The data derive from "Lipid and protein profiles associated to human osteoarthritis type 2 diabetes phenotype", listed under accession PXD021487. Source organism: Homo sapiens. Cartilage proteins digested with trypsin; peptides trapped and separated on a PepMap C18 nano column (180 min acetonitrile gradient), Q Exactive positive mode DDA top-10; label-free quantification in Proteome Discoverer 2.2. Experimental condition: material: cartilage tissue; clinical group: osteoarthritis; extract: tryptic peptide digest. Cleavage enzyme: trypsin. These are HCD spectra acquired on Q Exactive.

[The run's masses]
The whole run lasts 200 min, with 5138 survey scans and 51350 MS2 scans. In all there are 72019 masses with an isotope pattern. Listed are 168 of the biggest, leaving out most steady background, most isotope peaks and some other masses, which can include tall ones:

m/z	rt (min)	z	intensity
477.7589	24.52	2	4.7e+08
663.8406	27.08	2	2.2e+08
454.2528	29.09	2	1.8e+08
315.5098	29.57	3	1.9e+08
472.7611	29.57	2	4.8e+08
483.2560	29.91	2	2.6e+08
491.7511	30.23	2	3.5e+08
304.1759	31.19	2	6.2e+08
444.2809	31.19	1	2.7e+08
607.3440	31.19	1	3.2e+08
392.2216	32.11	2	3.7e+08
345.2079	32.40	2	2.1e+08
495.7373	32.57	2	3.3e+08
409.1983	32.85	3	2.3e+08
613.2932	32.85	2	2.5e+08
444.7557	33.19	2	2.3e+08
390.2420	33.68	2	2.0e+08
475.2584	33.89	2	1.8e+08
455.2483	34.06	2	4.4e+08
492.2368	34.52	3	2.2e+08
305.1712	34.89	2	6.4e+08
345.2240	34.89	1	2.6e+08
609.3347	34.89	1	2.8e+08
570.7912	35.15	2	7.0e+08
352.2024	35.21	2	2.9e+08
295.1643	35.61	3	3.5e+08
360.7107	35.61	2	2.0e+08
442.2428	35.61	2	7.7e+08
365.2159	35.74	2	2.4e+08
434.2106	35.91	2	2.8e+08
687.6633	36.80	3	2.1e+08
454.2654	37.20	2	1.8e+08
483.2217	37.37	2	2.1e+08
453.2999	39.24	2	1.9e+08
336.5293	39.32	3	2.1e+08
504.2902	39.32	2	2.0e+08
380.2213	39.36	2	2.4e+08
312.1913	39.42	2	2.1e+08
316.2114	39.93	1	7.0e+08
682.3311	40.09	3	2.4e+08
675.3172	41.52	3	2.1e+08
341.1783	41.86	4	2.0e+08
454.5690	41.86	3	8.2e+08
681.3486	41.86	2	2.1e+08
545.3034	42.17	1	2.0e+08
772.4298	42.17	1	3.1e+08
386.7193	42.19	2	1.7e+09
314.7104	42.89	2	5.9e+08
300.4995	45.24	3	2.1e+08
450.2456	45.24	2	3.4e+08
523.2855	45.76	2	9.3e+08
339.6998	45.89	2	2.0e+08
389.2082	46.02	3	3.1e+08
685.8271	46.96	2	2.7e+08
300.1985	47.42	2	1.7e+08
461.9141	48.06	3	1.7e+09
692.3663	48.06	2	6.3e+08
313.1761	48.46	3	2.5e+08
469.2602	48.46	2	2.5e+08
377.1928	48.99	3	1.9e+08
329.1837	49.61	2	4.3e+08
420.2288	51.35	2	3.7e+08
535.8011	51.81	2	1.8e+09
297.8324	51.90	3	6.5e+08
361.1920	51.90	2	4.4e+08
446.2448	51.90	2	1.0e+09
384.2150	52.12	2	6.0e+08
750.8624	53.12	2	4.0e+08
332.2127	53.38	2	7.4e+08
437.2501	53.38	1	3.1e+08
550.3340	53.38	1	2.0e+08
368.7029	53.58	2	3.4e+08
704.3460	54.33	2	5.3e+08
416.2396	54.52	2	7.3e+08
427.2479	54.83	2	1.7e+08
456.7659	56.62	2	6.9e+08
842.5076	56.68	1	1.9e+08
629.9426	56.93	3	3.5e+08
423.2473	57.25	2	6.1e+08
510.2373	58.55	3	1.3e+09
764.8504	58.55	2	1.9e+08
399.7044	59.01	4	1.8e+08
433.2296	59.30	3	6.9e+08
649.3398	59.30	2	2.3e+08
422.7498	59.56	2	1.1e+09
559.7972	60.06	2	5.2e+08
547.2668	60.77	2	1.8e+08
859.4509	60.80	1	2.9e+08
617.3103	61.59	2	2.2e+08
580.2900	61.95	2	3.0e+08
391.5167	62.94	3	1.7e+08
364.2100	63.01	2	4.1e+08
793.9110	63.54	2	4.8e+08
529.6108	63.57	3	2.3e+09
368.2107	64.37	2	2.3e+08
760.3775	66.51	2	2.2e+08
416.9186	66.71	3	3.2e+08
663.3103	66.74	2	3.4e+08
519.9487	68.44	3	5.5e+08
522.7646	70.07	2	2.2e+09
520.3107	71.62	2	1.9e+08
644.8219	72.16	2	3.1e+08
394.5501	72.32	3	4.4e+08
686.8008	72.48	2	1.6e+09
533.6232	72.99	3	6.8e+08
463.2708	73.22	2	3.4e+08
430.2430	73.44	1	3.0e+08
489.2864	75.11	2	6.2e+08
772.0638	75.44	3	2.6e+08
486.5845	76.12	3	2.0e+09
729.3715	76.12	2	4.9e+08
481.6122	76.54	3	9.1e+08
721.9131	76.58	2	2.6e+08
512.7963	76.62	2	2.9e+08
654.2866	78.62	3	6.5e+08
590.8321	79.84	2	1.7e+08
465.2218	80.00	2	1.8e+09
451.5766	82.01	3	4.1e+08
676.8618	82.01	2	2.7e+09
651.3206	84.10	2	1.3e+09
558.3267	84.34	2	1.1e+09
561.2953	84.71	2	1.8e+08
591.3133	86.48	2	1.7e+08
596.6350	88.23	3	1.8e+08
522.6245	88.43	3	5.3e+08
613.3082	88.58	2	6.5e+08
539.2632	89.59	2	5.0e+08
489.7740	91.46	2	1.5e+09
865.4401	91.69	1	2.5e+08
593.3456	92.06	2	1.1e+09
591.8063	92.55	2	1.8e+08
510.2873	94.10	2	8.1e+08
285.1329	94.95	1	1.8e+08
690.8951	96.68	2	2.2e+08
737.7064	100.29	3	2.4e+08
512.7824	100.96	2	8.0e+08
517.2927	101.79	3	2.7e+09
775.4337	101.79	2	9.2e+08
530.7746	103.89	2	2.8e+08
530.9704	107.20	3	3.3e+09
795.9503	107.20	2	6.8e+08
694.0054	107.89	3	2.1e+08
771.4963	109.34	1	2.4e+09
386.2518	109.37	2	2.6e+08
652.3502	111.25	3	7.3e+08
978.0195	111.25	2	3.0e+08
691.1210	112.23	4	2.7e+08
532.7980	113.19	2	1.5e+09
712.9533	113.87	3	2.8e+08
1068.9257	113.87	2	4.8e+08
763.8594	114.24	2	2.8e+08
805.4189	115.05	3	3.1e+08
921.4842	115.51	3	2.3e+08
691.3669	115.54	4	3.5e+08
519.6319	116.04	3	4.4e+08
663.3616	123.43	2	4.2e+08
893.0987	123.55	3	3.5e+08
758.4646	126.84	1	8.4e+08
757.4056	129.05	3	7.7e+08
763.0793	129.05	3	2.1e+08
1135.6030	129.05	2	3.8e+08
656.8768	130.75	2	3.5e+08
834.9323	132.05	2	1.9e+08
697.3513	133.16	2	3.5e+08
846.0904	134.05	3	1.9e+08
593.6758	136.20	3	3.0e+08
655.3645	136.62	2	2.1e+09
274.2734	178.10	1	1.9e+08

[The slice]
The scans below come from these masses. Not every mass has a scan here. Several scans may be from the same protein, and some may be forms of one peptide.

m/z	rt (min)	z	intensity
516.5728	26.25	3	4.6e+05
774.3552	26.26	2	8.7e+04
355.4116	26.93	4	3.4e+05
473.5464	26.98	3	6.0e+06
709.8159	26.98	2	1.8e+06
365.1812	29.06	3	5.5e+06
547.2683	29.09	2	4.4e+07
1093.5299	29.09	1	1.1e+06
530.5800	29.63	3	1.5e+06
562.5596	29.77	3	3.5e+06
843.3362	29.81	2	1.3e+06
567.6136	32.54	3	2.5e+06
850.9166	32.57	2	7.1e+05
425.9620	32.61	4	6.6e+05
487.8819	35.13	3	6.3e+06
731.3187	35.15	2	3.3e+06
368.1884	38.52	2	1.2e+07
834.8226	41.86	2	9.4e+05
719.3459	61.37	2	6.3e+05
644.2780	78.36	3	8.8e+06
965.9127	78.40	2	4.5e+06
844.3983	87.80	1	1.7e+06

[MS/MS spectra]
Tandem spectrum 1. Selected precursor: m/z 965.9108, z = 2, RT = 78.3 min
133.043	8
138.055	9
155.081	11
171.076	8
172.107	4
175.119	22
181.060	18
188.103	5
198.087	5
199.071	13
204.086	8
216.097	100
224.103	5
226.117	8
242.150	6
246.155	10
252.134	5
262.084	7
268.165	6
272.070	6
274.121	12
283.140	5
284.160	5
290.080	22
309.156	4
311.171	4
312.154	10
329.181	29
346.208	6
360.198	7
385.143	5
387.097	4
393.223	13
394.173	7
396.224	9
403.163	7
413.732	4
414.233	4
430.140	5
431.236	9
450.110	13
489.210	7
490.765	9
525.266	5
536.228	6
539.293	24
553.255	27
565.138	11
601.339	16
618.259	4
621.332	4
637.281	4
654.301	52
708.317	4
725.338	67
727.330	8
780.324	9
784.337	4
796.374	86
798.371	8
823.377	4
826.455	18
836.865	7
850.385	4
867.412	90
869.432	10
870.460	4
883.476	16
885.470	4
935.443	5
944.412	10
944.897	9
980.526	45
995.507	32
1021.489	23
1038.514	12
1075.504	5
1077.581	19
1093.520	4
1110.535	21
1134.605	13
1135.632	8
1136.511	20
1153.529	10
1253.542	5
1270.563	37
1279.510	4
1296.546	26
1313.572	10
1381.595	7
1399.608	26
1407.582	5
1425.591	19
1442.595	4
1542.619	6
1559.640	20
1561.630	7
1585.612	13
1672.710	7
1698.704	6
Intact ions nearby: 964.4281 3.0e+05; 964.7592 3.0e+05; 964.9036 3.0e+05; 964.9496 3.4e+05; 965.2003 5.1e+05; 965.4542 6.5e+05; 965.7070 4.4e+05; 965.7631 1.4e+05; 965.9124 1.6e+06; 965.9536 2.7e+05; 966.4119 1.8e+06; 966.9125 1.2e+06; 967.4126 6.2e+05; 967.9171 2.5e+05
Candidate sequences:
1. SQLC[Carbamidomethyl]EC[Carbamidomethyl]DK[Carbamyl]AAATC[Carbamidomethyl]FAR (prob. 90%)
Explained peaks: 133.04: imm. C(cam) | 175.12: y1 | 188.10: a2 | 198.09: b2-H2O | 199.07: b2-NH3 | 216.10: b2 | 242.15: QL internal | 246.16: y2 | 262.08: TC[Carbamidomethyl] internal | 272.07: C[Carbamidomethyl]E-H2O internal | 274.12: LC[Carbamidomethyl] internal | 290.08: C[Carbamidomethyl]E internal | 311.17: b3-H2O | 312.15: b3-NH3 | 329.18: b3 | 393.22: y3 | 403.16: LC[Carbamidomethyl]E internal | 450.11: C[Carbamidomethyl]EC[Carbamidomethyl] internal | 489.21: b4 | 536.23: y4-NH3 | 553.26: y4 | 565.14: C[Carbamidomethyl]EC[Carbamidomethyl]D internal | 618.26: b5 | 637.28: y5-NH3 | 654.30: y5 | 708.32: y6-NH3 | 725.34: y6 | 796.37: y7 | 850.39: y8-NH3 | 867.41: y8 | 1021.49: y9-NH3 | 1038.51: y9 | 1136.51: y10-NH3 | 1153.53: y10 | 1296.55: y11-NH3 | 1313.57: y11 | 1425.59: y12-NH3 | 1585.61: y13-NH3 | 1698.70: y14-NH3

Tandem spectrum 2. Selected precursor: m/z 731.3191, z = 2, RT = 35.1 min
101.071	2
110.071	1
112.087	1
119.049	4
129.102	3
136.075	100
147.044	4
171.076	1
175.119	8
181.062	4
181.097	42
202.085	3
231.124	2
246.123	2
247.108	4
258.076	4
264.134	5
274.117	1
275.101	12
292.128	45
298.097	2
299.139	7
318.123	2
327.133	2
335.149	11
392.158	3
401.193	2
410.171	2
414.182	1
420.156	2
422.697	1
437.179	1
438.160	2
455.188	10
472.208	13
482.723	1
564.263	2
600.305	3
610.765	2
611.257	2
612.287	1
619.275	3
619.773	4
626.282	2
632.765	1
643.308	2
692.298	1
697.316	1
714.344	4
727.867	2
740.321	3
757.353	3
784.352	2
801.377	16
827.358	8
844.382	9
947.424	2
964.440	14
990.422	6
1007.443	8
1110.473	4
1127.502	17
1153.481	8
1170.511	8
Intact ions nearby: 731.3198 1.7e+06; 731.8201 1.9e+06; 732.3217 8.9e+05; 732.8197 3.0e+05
Candidate sequences:
1. YQYYSNK[Carbamyl]HC[Carbamidomethyl]R (prob. 85%)
2. other (prob. 15%)
Explained peaks: 101.07: imm. Q | 110.07: imm. H | 112.09: imm. R-NH3 | 136.08: imm. Y | 175.12: y1 | 264.13: a2 | 274.12: b2-H2O | 275.10: b2-NH3 | 292.13: b2 | 298.10: HC[Carbamidomethyl] internal | 299.14: YY-CO internal | 318.12: y2-NH3 | 327.13: YY internal | 335.15: y2 | 414.18: y6-NH3²⁺ | 422.70: y6²⁺ | 437.18: b3-H2O | 438.16: b3-NH3 | 455.19: b3 | 472.21: y3 | 626.28: y4-NH3 | 643.31: y4 | 740.32: y5-NH3 | 757.35: y5 | 827.36: y6-NH3 | 844.38: y6 | 990.42: b7 | 1007.44: y7 | 1110.47: b8-NH3 | 1127.50: b8 | 1153.48: y8-NH3 | 1170.51: y8

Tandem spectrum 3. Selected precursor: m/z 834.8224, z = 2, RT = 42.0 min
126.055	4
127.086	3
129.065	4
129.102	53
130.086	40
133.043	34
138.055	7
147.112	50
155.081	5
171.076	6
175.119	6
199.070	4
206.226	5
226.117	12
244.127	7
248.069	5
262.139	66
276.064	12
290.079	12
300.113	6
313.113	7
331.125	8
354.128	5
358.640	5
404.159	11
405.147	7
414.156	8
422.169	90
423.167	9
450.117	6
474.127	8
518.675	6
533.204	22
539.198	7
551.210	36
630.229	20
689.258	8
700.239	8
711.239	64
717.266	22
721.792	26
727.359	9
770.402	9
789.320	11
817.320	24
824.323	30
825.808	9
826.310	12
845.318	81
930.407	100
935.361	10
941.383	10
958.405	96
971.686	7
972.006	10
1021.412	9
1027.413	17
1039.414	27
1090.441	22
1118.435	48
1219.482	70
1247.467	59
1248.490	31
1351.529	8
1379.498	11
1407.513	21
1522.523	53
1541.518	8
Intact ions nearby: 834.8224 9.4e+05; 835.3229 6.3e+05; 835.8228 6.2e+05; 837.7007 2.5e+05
Candidate sequences:
1. [Gln->pyro-Glu]-QDSC[Carbamidomethyl]RSQLC[Carbamidomethyl]EC[Carbamidomethyl]DK (prob. 99%)
Explained peaks: 129.10: y1-H2O | 130.09: y1-NH3 | 133.04: imm. C(cam) | 147.11: y1 | 199.07: a2 | 244.13: y2-H2O | 248.07: SC[Carbamidomethyl] internal | 262.14: y2 | 276.06: C[Carbamidomethyl]D internal | 290.08: C[Carbamidomethyl]E internal | 404.16: y3-H2O | 405.15: y3-NH3 | 414.16: b7-H2O²⁺ | 422.17: y3 | 423.17: b7²⁺ | 474.13: b4 | 533.20: y4-H2O | 551.21: y4 | 630.23: b5 | 700.24: b6-NH3 | 711.24: y5 | 717.27: b6 | 721.79: y11²⁺ | 817.32: a7 | 824.32: y6 | 825.81: prec-H2O²⁺ | 826.31: prec-NH3²⁺ | 845.32: b7 | 930.41: a8 | 935.36: y7-NH3 | 941.38: b8-NH3 | 958.41: b8 | 1021.41: y8-H2O | 1039.41: y8 | 1090.44: a9 | 1118.44: b9 | 1219.48: a10 | 1247.47: b10 | 1407.51: b11 | 1522.52: b12

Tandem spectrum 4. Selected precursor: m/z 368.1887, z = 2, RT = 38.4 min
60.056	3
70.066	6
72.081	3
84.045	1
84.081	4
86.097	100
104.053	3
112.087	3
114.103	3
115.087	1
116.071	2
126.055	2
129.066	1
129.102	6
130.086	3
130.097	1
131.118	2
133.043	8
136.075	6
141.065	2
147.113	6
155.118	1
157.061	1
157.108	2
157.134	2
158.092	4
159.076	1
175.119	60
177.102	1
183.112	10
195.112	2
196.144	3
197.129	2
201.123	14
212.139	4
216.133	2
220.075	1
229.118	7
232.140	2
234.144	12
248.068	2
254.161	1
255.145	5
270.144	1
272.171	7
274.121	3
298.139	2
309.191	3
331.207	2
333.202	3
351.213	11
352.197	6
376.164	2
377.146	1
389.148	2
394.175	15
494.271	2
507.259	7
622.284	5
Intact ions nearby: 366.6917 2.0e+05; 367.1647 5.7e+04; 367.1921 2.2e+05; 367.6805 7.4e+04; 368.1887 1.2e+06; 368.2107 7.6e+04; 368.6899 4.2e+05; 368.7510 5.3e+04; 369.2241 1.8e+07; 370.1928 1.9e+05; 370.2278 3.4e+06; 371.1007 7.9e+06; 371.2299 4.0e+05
Candidate sequences:
1. EGMALSK (prob. 80%)
2. other (prob. 20%)
Explained peaks: 84.05: imm. E-H2O | 84.08: imm. K-NH3 | 86.10: imm. L/I | 104.05: imm. M | 129.10: y1-H2O | 130.09: y1-NH3 | 147.11: y1 | 159.08: a2 | 201.12: y4-NH3²⁺ | 216.13: y2-H2O | 234.14: y2 | 389.15: b4

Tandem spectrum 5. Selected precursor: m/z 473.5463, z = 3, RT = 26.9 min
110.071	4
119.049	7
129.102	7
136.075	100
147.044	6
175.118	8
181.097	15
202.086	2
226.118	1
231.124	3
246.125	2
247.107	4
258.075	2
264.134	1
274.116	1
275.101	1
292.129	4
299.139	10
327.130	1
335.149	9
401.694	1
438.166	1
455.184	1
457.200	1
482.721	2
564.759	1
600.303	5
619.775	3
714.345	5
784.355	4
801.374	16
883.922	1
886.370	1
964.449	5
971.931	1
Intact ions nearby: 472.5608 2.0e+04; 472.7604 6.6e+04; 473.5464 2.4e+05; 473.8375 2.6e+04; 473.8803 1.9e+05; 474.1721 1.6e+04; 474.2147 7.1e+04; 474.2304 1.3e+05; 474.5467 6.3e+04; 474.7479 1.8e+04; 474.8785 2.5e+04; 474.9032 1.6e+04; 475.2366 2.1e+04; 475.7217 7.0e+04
Compared with scan 2, this peptide measures about 43.01 Da lighter. The peaks in common include scan 2's b2, y1 and y2. Shifted by that mass: that scan's y4 to 600.30, y5 to 714.35, y6 to 801.37, y7 to 964.45.
Candidate sequences:
1. YQYYSNKHC[Carbamidomethyl]R (prob. 99%)
Explained peaks: 110.07: imm. H | 136.08: imm. Y | 175.12: y1 | 264.13: a2 | 274.12: b2-H2O | 275.10: b2-NH3 | 292.13: b2 | 299.14: YY-CO internal | 327.13: YY internal | 335.15: y2 | 438.17: b3-NH3 | 482.72: y7²⁺ | 600.30: y4 | 619.78: y9-NH3²⁺ | 714.35: y5 | 784.36: y6-NH3 | 801.37: y6 | 964.45: y7

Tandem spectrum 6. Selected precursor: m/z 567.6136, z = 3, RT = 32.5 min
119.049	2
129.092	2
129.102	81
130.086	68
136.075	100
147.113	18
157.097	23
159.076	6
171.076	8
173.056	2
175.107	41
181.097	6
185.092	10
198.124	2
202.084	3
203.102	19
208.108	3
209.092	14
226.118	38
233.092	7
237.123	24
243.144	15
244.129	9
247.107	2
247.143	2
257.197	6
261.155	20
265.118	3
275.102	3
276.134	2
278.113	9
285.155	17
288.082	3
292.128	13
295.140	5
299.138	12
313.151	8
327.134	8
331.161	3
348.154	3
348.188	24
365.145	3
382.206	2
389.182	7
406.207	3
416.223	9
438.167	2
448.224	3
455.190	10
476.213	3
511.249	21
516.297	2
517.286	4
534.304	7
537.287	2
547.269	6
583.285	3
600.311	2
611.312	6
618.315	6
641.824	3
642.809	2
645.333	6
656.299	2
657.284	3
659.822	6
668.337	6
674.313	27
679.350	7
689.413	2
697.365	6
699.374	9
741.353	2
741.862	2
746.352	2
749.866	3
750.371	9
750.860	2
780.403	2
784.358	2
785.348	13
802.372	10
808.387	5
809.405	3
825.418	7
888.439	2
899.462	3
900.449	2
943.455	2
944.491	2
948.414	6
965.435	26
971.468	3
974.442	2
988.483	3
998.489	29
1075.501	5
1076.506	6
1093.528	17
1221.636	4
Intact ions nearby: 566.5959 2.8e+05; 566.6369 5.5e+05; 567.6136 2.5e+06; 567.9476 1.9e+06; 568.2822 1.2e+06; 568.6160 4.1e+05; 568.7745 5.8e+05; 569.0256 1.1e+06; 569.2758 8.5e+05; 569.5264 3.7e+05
Candidate sequences:
1. TTYNKKYQYYSNK (prob. 99%)
Explained peaks: 129.10: y1-H2O | 130.09: y1-NH3 | 136.08: imm. Y | 147.11: y1 | 175.11: a2 | 185.09: b2-H2O | 202.08: SN internal | 203.10: b2 | 237.12: TY-CO internal | 243.14: y2-H2O | 244.13: y2-NH3 | 247.11: TY-H2O internal | 257.20: KK internal | 261.16: y2 | 265.12: TY internal | 278.11: YN internal | 292.13: YQ internal | 299.14: YY-CO internal | 327.13: YY internal | 331.16: y3-NH3 | 348.15: b3-H2O | 348.19: y3 | 365.15: YSN internal | 406.21: YNK internal | 455.19: YQY internal | 511.25: y4 | 534.30: YNKK internal | 547.27: y8²⁺ | 583.29: KYQY internal | 611.31: y9²⁺ | 656.30: y5-H2O | 657.28: y5-NH3 | 659.82: y10-NH3²⁺ | 668.34: y10²⁺ | 674.31: y5 | 741.35: y11-NH3²⁺ | 749.87: y11²⁺ | 784.36: y6-H2O | 785.35: y6-NH3 | 802.37: y6 | 899.46: b7 | 948.41: y7-NH3 | 965.44: y7 | 1076.51: y8-NH3 | 1093.53: y8

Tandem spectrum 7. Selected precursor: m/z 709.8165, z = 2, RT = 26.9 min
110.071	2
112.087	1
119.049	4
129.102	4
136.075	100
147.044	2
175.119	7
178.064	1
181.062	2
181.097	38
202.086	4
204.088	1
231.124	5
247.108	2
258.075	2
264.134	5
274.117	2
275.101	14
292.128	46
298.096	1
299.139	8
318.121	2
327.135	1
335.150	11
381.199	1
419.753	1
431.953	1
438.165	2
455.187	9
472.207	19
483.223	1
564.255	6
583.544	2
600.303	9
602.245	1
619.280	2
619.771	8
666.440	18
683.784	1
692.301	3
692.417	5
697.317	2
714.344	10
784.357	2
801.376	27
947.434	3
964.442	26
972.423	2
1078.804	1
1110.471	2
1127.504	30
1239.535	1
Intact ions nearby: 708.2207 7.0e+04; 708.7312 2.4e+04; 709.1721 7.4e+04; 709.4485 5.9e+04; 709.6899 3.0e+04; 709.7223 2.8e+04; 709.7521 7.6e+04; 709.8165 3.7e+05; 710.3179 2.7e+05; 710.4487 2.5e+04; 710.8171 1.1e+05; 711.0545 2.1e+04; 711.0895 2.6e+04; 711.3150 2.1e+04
The same neutral mass as scan 5, in a different charge state and at about the same time. The peaks in common include scan 5's b2, y1, y2, y4, y5, y6 and y7.
Candidate sequences:
1. YQYYSNKHC[Carbamidomethyl]R (prob. 99%)
Explained peaks: 110.07: imm. H | 112.09: imm. R-NH3 | 136.08: imm. Y | 175.12: y1 | 264.13: a2 | 274.12: b2-H2O | 275.10: b2-NH3 | 292.13: b2 | 298.10: HC[Carbamidomethyl] internal | 299.14: YY-CO internal | 318.12: y2-NH3 | 327.14: YY internal | 335.15: y2 | 438.17: b3-NH3 | 455.19: b3 | 472.21: y3 | 564.26: y8²⁺ | 600.30: y4 | 619.28: y9-H2O²⁺ | 619.77: y9-NH3²⁺ | 697.32: y5-NH3 | 714.34: y5 | 784.36: y6-NH3 | 801.38: y6 | 947.43: b7 | 964.44: y7 | 1110.47: y8-NH3 | 1127.50: y8

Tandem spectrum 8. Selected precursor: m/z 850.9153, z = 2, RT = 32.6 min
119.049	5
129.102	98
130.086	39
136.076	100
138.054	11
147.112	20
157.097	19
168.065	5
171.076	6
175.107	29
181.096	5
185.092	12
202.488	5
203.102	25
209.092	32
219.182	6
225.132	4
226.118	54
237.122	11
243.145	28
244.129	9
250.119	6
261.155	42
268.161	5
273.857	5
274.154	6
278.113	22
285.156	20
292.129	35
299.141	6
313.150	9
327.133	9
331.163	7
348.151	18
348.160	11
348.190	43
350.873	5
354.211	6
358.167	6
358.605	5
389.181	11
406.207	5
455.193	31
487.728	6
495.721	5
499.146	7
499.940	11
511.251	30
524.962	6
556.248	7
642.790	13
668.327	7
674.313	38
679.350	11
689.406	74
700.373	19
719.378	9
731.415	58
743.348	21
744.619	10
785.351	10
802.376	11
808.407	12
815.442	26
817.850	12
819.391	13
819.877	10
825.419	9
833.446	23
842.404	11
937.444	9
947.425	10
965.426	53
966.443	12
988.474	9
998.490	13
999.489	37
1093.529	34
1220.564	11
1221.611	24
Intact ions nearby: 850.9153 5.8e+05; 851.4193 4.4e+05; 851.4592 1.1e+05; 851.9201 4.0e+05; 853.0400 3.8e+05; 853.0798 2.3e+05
Same neutral mass as scan 6, at another charge and at about the same time. Shared peaks include that scan's y1, y2, y3, y4, y5, y6, y7 and y8.
Candidate sequences:
1. TTYNKKYQYYSNK (prob. 99%)
Explained peaks: 129.10: y1-H2O | 130.09: y1-NH3 | 136.08: imm. Y | 147.11: y1 | 175.11: a2 | 185.09: b2-H2O | 203.10: b2 | 243.15: y2-H2O | 244.13: y2-NH3 | 261.16: y2 | 331.16: y3-NH3 | 348.15: b3-H2O | 348.19: y3 | 406.21: YNK internal | 455.19: YQY internal | 511.25: y4 | 674.31: y5 | 719.38: b6-NH3 | 785.35: y6-NH3 | 802.38: y6 | 842.40: prec-NH3²⁺ | 947.43: y7-H2O | 965.43: y7 | 1093.53: y8

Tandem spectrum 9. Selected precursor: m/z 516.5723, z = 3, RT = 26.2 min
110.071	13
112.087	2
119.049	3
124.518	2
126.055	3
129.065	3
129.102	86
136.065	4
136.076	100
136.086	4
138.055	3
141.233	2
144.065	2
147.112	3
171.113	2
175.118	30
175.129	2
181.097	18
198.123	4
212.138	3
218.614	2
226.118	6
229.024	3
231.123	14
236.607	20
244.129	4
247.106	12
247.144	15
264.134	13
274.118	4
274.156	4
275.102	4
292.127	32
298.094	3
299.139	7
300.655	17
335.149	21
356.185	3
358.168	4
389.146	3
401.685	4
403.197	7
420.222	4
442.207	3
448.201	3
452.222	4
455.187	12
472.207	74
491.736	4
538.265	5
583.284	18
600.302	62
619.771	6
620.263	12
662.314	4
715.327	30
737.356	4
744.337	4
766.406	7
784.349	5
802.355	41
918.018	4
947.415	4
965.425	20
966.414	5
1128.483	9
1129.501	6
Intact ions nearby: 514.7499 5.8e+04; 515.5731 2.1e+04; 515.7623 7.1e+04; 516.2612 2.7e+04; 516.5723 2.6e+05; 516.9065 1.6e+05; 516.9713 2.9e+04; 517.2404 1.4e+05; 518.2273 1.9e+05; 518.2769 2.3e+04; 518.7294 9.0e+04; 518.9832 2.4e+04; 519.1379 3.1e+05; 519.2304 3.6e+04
Compared with scan 7, this peptide measures about 129.08 Da heavier. The peaks in common include scan 7's y1, y2, y3 and y4.
Candidate sequences:
1. KYQYYSN[Deamidated]KHC[Carbamidomethyl]R (prob. 99%)
Explained peaks: 110.07: imm. H | 112.09: imm. R-NH3 | 136.08: imm. Y | 175.12: y1 | 236.61: y3²⁺ | 244.13: N[Deamidated]K internal | 264.13: YQ-CO internal | 274.16: b2-H2O | 292.13: YQ internal | 298.09: HC[Carbamidomethyl] internal | 300.66: y4²⁺ | 335.15: y2 | 358.17: y5²⁺ | 401.69: y6²⁺ | 403.20: b3-NH3 | 420.22: b3 | 455.19: y3-NH3 | 472.21: y3 | 583.28: b4 | 600.30: y4 | 619.77: y9-H2O²⁺ | 620.26: y9-NH3²⁺ | 715.33: y5 | 784.35: y6-H2O | 802.36: y6 | 947.42: y7-H2O | 965.43: y7 | 1128.48: y8

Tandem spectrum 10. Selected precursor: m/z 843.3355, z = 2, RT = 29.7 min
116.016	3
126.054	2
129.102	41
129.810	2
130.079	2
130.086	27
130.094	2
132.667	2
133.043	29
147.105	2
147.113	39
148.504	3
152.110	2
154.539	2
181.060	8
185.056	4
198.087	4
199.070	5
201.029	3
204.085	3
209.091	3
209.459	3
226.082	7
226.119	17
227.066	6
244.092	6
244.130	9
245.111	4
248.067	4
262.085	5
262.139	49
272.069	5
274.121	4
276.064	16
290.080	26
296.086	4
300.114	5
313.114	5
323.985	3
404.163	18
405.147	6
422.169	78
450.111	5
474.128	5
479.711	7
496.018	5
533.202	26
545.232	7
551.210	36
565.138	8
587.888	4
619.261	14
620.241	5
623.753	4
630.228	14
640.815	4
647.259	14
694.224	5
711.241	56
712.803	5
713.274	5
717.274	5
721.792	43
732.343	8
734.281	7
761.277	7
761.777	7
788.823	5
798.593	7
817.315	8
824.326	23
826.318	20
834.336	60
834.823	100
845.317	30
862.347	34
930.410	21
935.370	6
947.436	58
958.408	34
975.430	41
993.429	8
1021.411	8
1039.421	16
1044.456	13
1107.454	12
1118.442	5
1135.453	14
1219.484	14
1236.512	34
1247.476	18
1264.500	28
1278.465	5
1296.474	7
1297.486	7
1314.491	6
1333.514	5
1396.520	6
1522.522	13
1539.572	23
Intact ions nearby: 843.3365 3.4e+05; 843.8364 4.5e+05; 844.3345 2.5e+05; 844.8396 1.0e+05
Compared with scan 3, this peptide measures about 17.03 Da heavier. The peaks in common include scan 3's y1, y2, y3, y4, y5, y6, y8 and y11²⁺. Moved by the same mass: that scan's b5 to 647.26, b6 to 734.28, b7 to 862.35, b8 to 975.43, b9 to 1135.45.
Candidate sequences:
1. QDSC[Carbamidomethyl]RSQLC[Carbamidomethyl]EC[Carbamidomethyl]DK (prob. 99%)
Explained peaks: 129.10: y1-H2O | 130.09: y1-NH3 | 133.04: imm. C(cam) | 147.11: y1 | 226.08: b2-H2O | 227.07: b2-NH3 | 244.09: b2 | 244.13: y2-H2O | 245.11: y2-NH3 | 248.07: SC[Carbamidomethyl] internal | 262.09: C[Carbamidomethyl]E-CO internal | 262.14: y2 | 272.07: C[Carbamidomethyl]E-H2O internal | 274.12: LC[Carbamidomethyl] internal | 276.06: C[Carbamidomethyl]D internal | 290.08: C[Carbamidomethyl]E internal | 313.11: b3-H2O | 404.16: y3-H2O | 405.15: y3-NH3 | 422.17: y3 | 450.11: C[Carbamidomethyl]EC[Carbamidomethyl] internal | 474.13: b4-NH3 | 479.71: b8-NH3²⁺ | 533.20: y4-H2O | 551.21: y4 | 565.14: C[Carbamidomethyl]EC[Carbamidomethyl]D internal | 619.26: a5 | 623.75: b10-H2O²⁺ | 630.23: b5-NH3 | 647.26: b5 | 694.22: y5-NH3 | 711.24: y5 | 713.27: y11-NH3²⁺ | 721.79: y11²⁺ | 734.28: b6 | 761.28: b12-H2O²⁺ | 761.78: b12-NH3²⁺ | 824.33: y6 | 834.34: prec-H2O²⁺ | 834.82: prec-NH3²⁺ | 845.32: b7-NH3 | 862.35: b7 | 935.37: y7-NH3 | 947.44: a8 | 958.41: b8-NH3 | 975.43: b8 | 1021.41: y8-H2O | 1039.42: y8 | 1118.44: b9-NH3 | 1135.45: b9 | 1236.51: a10 | 1247.48: b10-NH3 | 1264.50: b10 | 1522.52: b12-NH3 | 1539.57: b12

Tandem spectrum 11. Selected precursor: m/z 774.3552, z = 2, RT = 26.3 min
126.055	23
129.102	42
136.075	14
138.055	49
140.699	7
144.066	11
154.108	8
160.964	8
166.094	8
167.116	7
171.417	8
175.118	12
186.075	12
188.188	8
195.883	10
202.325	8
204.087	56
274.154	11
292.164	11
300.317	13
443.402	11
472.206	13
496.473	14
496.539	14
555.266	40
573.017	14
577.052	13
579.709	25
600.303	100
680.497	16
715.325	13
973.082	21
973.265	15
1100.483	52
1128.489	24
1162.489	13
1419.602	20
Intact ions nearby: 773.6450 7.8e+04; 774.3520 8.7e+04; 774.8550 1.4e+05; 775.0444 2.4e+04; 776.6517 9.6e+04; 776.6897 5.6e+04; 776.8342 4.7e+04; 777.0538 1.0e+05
Same neutral mass as scan 9, in a different charge state and at about the same time. Shared peaks include that scan's y1, y3, y4, y5 and y8.
Candidate sequences:
1. KYQYYSN[Deamidated]KHC[Carbamidomethyl]R (prob. 99%)
Explained peaks: 136.08: imm. Y | 175.12: y1 | 274.15: b2-H2O | 292.16: b2 | 472.21: y3 | 600.30: y4 | 715.33: y5 | 1128.49: y8 | 1419.60: y10

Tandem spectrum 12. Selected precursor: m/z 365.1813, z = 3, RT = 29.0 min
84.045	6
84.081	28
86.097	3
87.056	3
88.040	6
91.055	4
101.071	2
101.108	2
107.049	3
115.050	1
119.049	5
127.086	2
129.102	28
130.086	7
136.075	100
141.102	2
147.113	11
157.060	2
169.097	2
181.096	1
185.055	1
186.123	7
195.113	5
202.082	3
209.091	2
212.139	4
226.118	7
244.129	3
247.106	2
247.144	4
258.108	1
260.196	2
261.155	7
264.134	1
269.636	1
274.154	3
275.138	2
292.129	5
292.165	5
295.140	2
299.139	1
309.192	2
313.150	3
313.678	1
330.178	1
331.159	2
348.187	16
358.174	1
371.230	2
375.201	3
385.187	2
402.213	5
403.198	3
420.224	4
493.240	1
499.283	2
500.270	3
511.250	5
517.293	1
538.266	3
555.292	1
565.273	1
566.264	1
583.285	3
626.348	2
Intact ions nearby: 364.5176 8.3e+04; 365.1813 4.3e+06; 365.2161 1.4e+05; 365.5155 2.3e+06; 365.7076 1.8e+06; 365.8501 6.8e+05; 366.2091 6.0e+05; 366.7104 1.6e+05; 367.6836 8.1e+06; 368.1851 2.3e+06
Relative to scan 8, the neutral mass is about 607.29 Da lighter. The peaks in common include that scan's y1, y2, y3 and y4.
Candidate sequences:
1. KYQYYSNK (prob. 99%)
Explained peaks: 84.05: imm. Q-NH3 | 84.08: imm. K-NH3 | 87.06: imm. N | 101.07: imm. Q | 101.11: a1 | 129.10: y1-H2O | 130.09: y1-NH3 | 136.08: imm. Y | 147.11: y1 | 202.08: SN internal | 244.13: y2-NH3 | 261.16: y2 | 264.13: YQ-CO internal | 274.15: b2-H2O | 275.14: b2-NH3 | 292.13: YQ internal | 292.17: b2 | 330.18: y3-H2O | 331.16: y3-NH3 | 348.19: y3 | 402.21: b3-H2O | 403.20: b3-NH3 | 420.22: b3 | 493.24: y4-H2O | 511.25: y4 | 555.29: a4 | 565.27: b4-H2O | 566.26: b4-NH3 | 583.29: b4

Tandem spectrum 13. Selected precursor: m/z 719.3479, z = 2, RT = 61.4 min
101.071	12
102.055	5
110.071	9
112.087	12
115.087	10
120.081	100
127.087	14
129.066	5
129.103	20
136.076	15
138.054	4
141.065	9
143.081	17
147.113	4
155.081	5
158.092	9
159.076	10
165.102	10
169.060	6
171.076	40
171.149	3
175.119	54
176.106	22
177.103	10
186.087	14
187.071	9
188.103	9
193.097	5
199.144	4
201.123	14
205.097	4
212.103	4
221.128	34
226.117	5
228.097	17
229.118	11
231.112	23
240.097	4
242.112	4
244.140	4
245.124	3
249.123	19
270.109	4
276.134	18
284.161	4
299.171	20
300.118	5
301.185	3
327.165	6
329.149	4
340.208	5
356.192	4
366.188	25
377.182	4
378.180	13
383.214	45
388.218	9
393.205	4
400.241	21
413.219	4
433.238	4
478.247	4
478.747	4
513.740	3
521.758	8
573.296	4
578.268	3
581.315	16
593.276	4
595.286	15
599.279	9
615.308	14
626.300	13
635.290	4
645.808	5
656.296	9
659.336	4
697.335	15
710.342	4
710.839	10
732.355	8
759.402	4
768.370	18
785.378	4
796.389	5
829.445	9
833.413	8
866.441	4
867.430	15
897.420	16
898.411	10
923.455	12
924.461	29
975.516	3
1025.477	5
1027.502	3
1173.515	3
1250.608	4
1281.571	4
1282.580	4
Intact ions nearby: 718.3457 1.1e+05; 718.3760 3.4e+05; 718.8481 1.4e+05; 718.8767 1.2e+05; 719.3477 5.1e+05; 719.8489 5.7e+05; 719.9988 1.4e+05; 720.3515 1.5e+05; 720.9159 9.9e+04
Candidate sequences: unknown

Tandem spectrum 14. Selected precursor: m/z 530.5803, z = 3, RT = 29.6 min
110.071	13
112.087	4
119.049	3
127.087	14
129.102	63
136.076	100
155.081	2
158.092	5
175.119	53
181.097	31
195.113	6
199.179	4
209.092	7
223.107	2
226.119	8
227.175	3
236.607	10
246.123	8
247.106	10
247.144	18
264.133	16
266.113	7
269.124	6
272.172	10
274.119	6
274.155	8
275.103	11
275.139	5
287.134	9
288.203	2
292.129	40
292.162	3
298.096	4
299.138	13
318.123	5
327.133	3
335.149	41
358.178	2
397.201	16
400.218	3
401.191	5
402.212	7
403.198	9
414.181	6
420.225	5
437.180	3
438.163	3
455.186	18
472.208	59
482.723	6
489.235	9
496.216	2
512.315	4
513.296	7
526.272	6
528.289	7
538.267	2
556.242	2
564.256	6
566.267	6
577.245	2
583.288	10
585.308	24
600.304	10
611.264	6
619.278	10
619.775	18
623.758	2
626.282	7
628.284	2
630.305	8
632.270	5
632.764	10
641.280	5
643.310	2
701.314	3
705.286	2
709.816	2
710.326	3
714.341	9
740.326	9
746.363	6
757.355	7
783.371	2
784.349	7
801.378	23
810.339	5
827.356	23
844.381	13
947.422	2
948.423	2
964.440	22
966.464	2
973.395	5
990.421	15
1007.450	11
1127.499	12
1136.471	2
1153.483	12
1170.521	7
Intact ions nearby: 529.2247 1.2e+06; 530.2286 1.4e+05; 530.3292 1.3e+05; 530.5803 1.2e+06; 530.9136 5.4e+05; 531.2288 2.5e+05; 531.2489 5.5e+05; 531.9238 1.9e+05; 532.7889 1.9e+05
Against scan 2, the neutral mass is about 128.10 Da heavier. The peaks in common include scan 2's y1, y2, y3, y4, y5, y6, y7 and y8. Shifted by that mass: that scan's b2 to 420.23 (b3 here), b3 to 583.29 (b4 here).
Candidate sequences:
1. KYQYYSNK[Carbamyl]HC[Carbamidomethyl]R (prob. 85%)
2. other (prob. 15%)
Explained peaks: 110.07: imm. H | 112.09: imm. R-NH3 | 136.08: imm. Y | 158.09: y1-NH3 | 175.12: y1 | 236.61: y3²⁺ | 264.13: YQ-CO internal | 274.16: b2-H2O | 275.14: b2-NH3 | 292.13: YQ internal | 292.16: b2 | 298.10: HC[Carbamidomethyl] internal | 299.14: YY-CO internal | 318.12: y2-NH3 | 327.13: YY internal | 335.15: y2 | 402.21: b3-H2O | 403.20: b3-NH3 | 414.18: y6-NH3²⁺ | 420.23: b3 | 455.19: y3-NH3 | 472.21: y3 | 566.27: b4-NH3 | 577.25: y8-NH3²⁺ | 583.29: b4 | 619.78: b9-NH3²⁺ | 626.28: y4-NH3 | 641.28: y9-NH3²⁺ | 643.31: y4 | 740.33: y5-NH3 | 757.36: y5 | 827.36: y6-NH3 | 844.38: y6 | 947.42: b7 | 948.42: b7 13C | 990.42: y7-NH3 | 1007.45: y7 | 1153.48: y8-NH3 | 1170.52: y8

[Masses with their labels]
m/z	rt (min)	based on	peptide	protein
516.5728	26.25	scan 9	KYQYYSN[Deamidated]KHC[Carbamidomethyl]R	PLA2G2A
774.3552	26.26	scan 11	KYQYYSN[Deamidated]KHC[Carbamidomethyl]R	PLA2G2A
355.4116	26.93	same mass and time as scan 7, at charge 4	YQYYSNKHC[Carbamidomethyl]R	PLA2G2A
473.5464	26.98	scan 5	YQYYSNKHC[Carbamidomethyl]R	PLA2G2A
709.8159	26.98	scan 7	YQYYSNKHC[Carbamidomethyl]R	PLA2G2A
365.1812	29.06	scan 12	KYQYYSNK	PLA2G2A
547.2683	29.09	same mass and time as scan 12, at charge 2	KYQYYSNK	PLA2G2A
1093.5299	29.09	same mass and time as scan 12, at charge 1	KYQYYSNK	PLA2G2A
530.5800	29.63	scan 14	KYQYYSNK[Carbamyl]HC[Carbamidomethyl]R	PLA2G2A
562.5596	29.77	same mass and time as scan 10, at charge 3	QDSC[Carbamidomethyl]RSQLC[Carbamidomethyl]EC[Carbamidomethyl]DK	PLA2G2A
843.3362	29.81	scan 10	QDSC[Carbamidomethyl]RSQLC[Carbamidomethyl]EC[Carbamidomethyl]DK	PLA2G2A
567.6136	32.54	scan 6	TTYNKKYQYYSNK	PLA2G2A
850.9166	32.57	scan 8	TTYNKKYQYYSNK	PLA2G2A
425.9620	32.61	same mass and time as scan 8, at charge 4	TTYNKKYQYYSNK	PLA2G2A
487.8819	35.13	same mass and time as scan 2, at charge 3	YQYYSNK[Carbamyl]HC[Carbamidomethyl]R	PLA2G2A
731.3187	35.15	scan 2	YQYYSNK[Carbamyl]HC[Carbamidomethyl]R	PLA2G2A
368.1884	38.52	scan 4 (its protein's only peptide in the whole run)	EGMALSK (uncertain)	OR6C65, if the peptide is right (rests on one peptide)
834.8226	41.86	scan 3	[Gln->pyro-Glu]-QDSC[Carbamidomethyl]RSQLC[Carbamidomethyl]EC[Carbamidomethyl]DK	PLA2G2A
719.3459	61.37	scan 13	unassigned	-
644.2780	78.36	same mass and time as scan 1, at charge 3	SQLC[Carbamidomethyl]EC[Carbamidomethyl]DK[Carbamyl]AAATC[Carbamidomethyl]FAR	PLA2G2A
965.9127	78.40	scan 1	SQLC[Carbamidomethyl]EC[Carbamidomethyl]DK[Carbamyl]AAATC[Carbamidomethyl]FAR	PLA2G2A
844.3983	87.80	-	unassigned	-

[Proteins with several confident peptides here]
- Scans 1, 2, 3, 5, 6, 7, 8, 9, 10, 11, 12 and 14: 6 peptides of Phospholipase A2, membrane associated (PLA2G2A, P14555). These scans cover residues 100-120 and 123-138 of its 144 residues.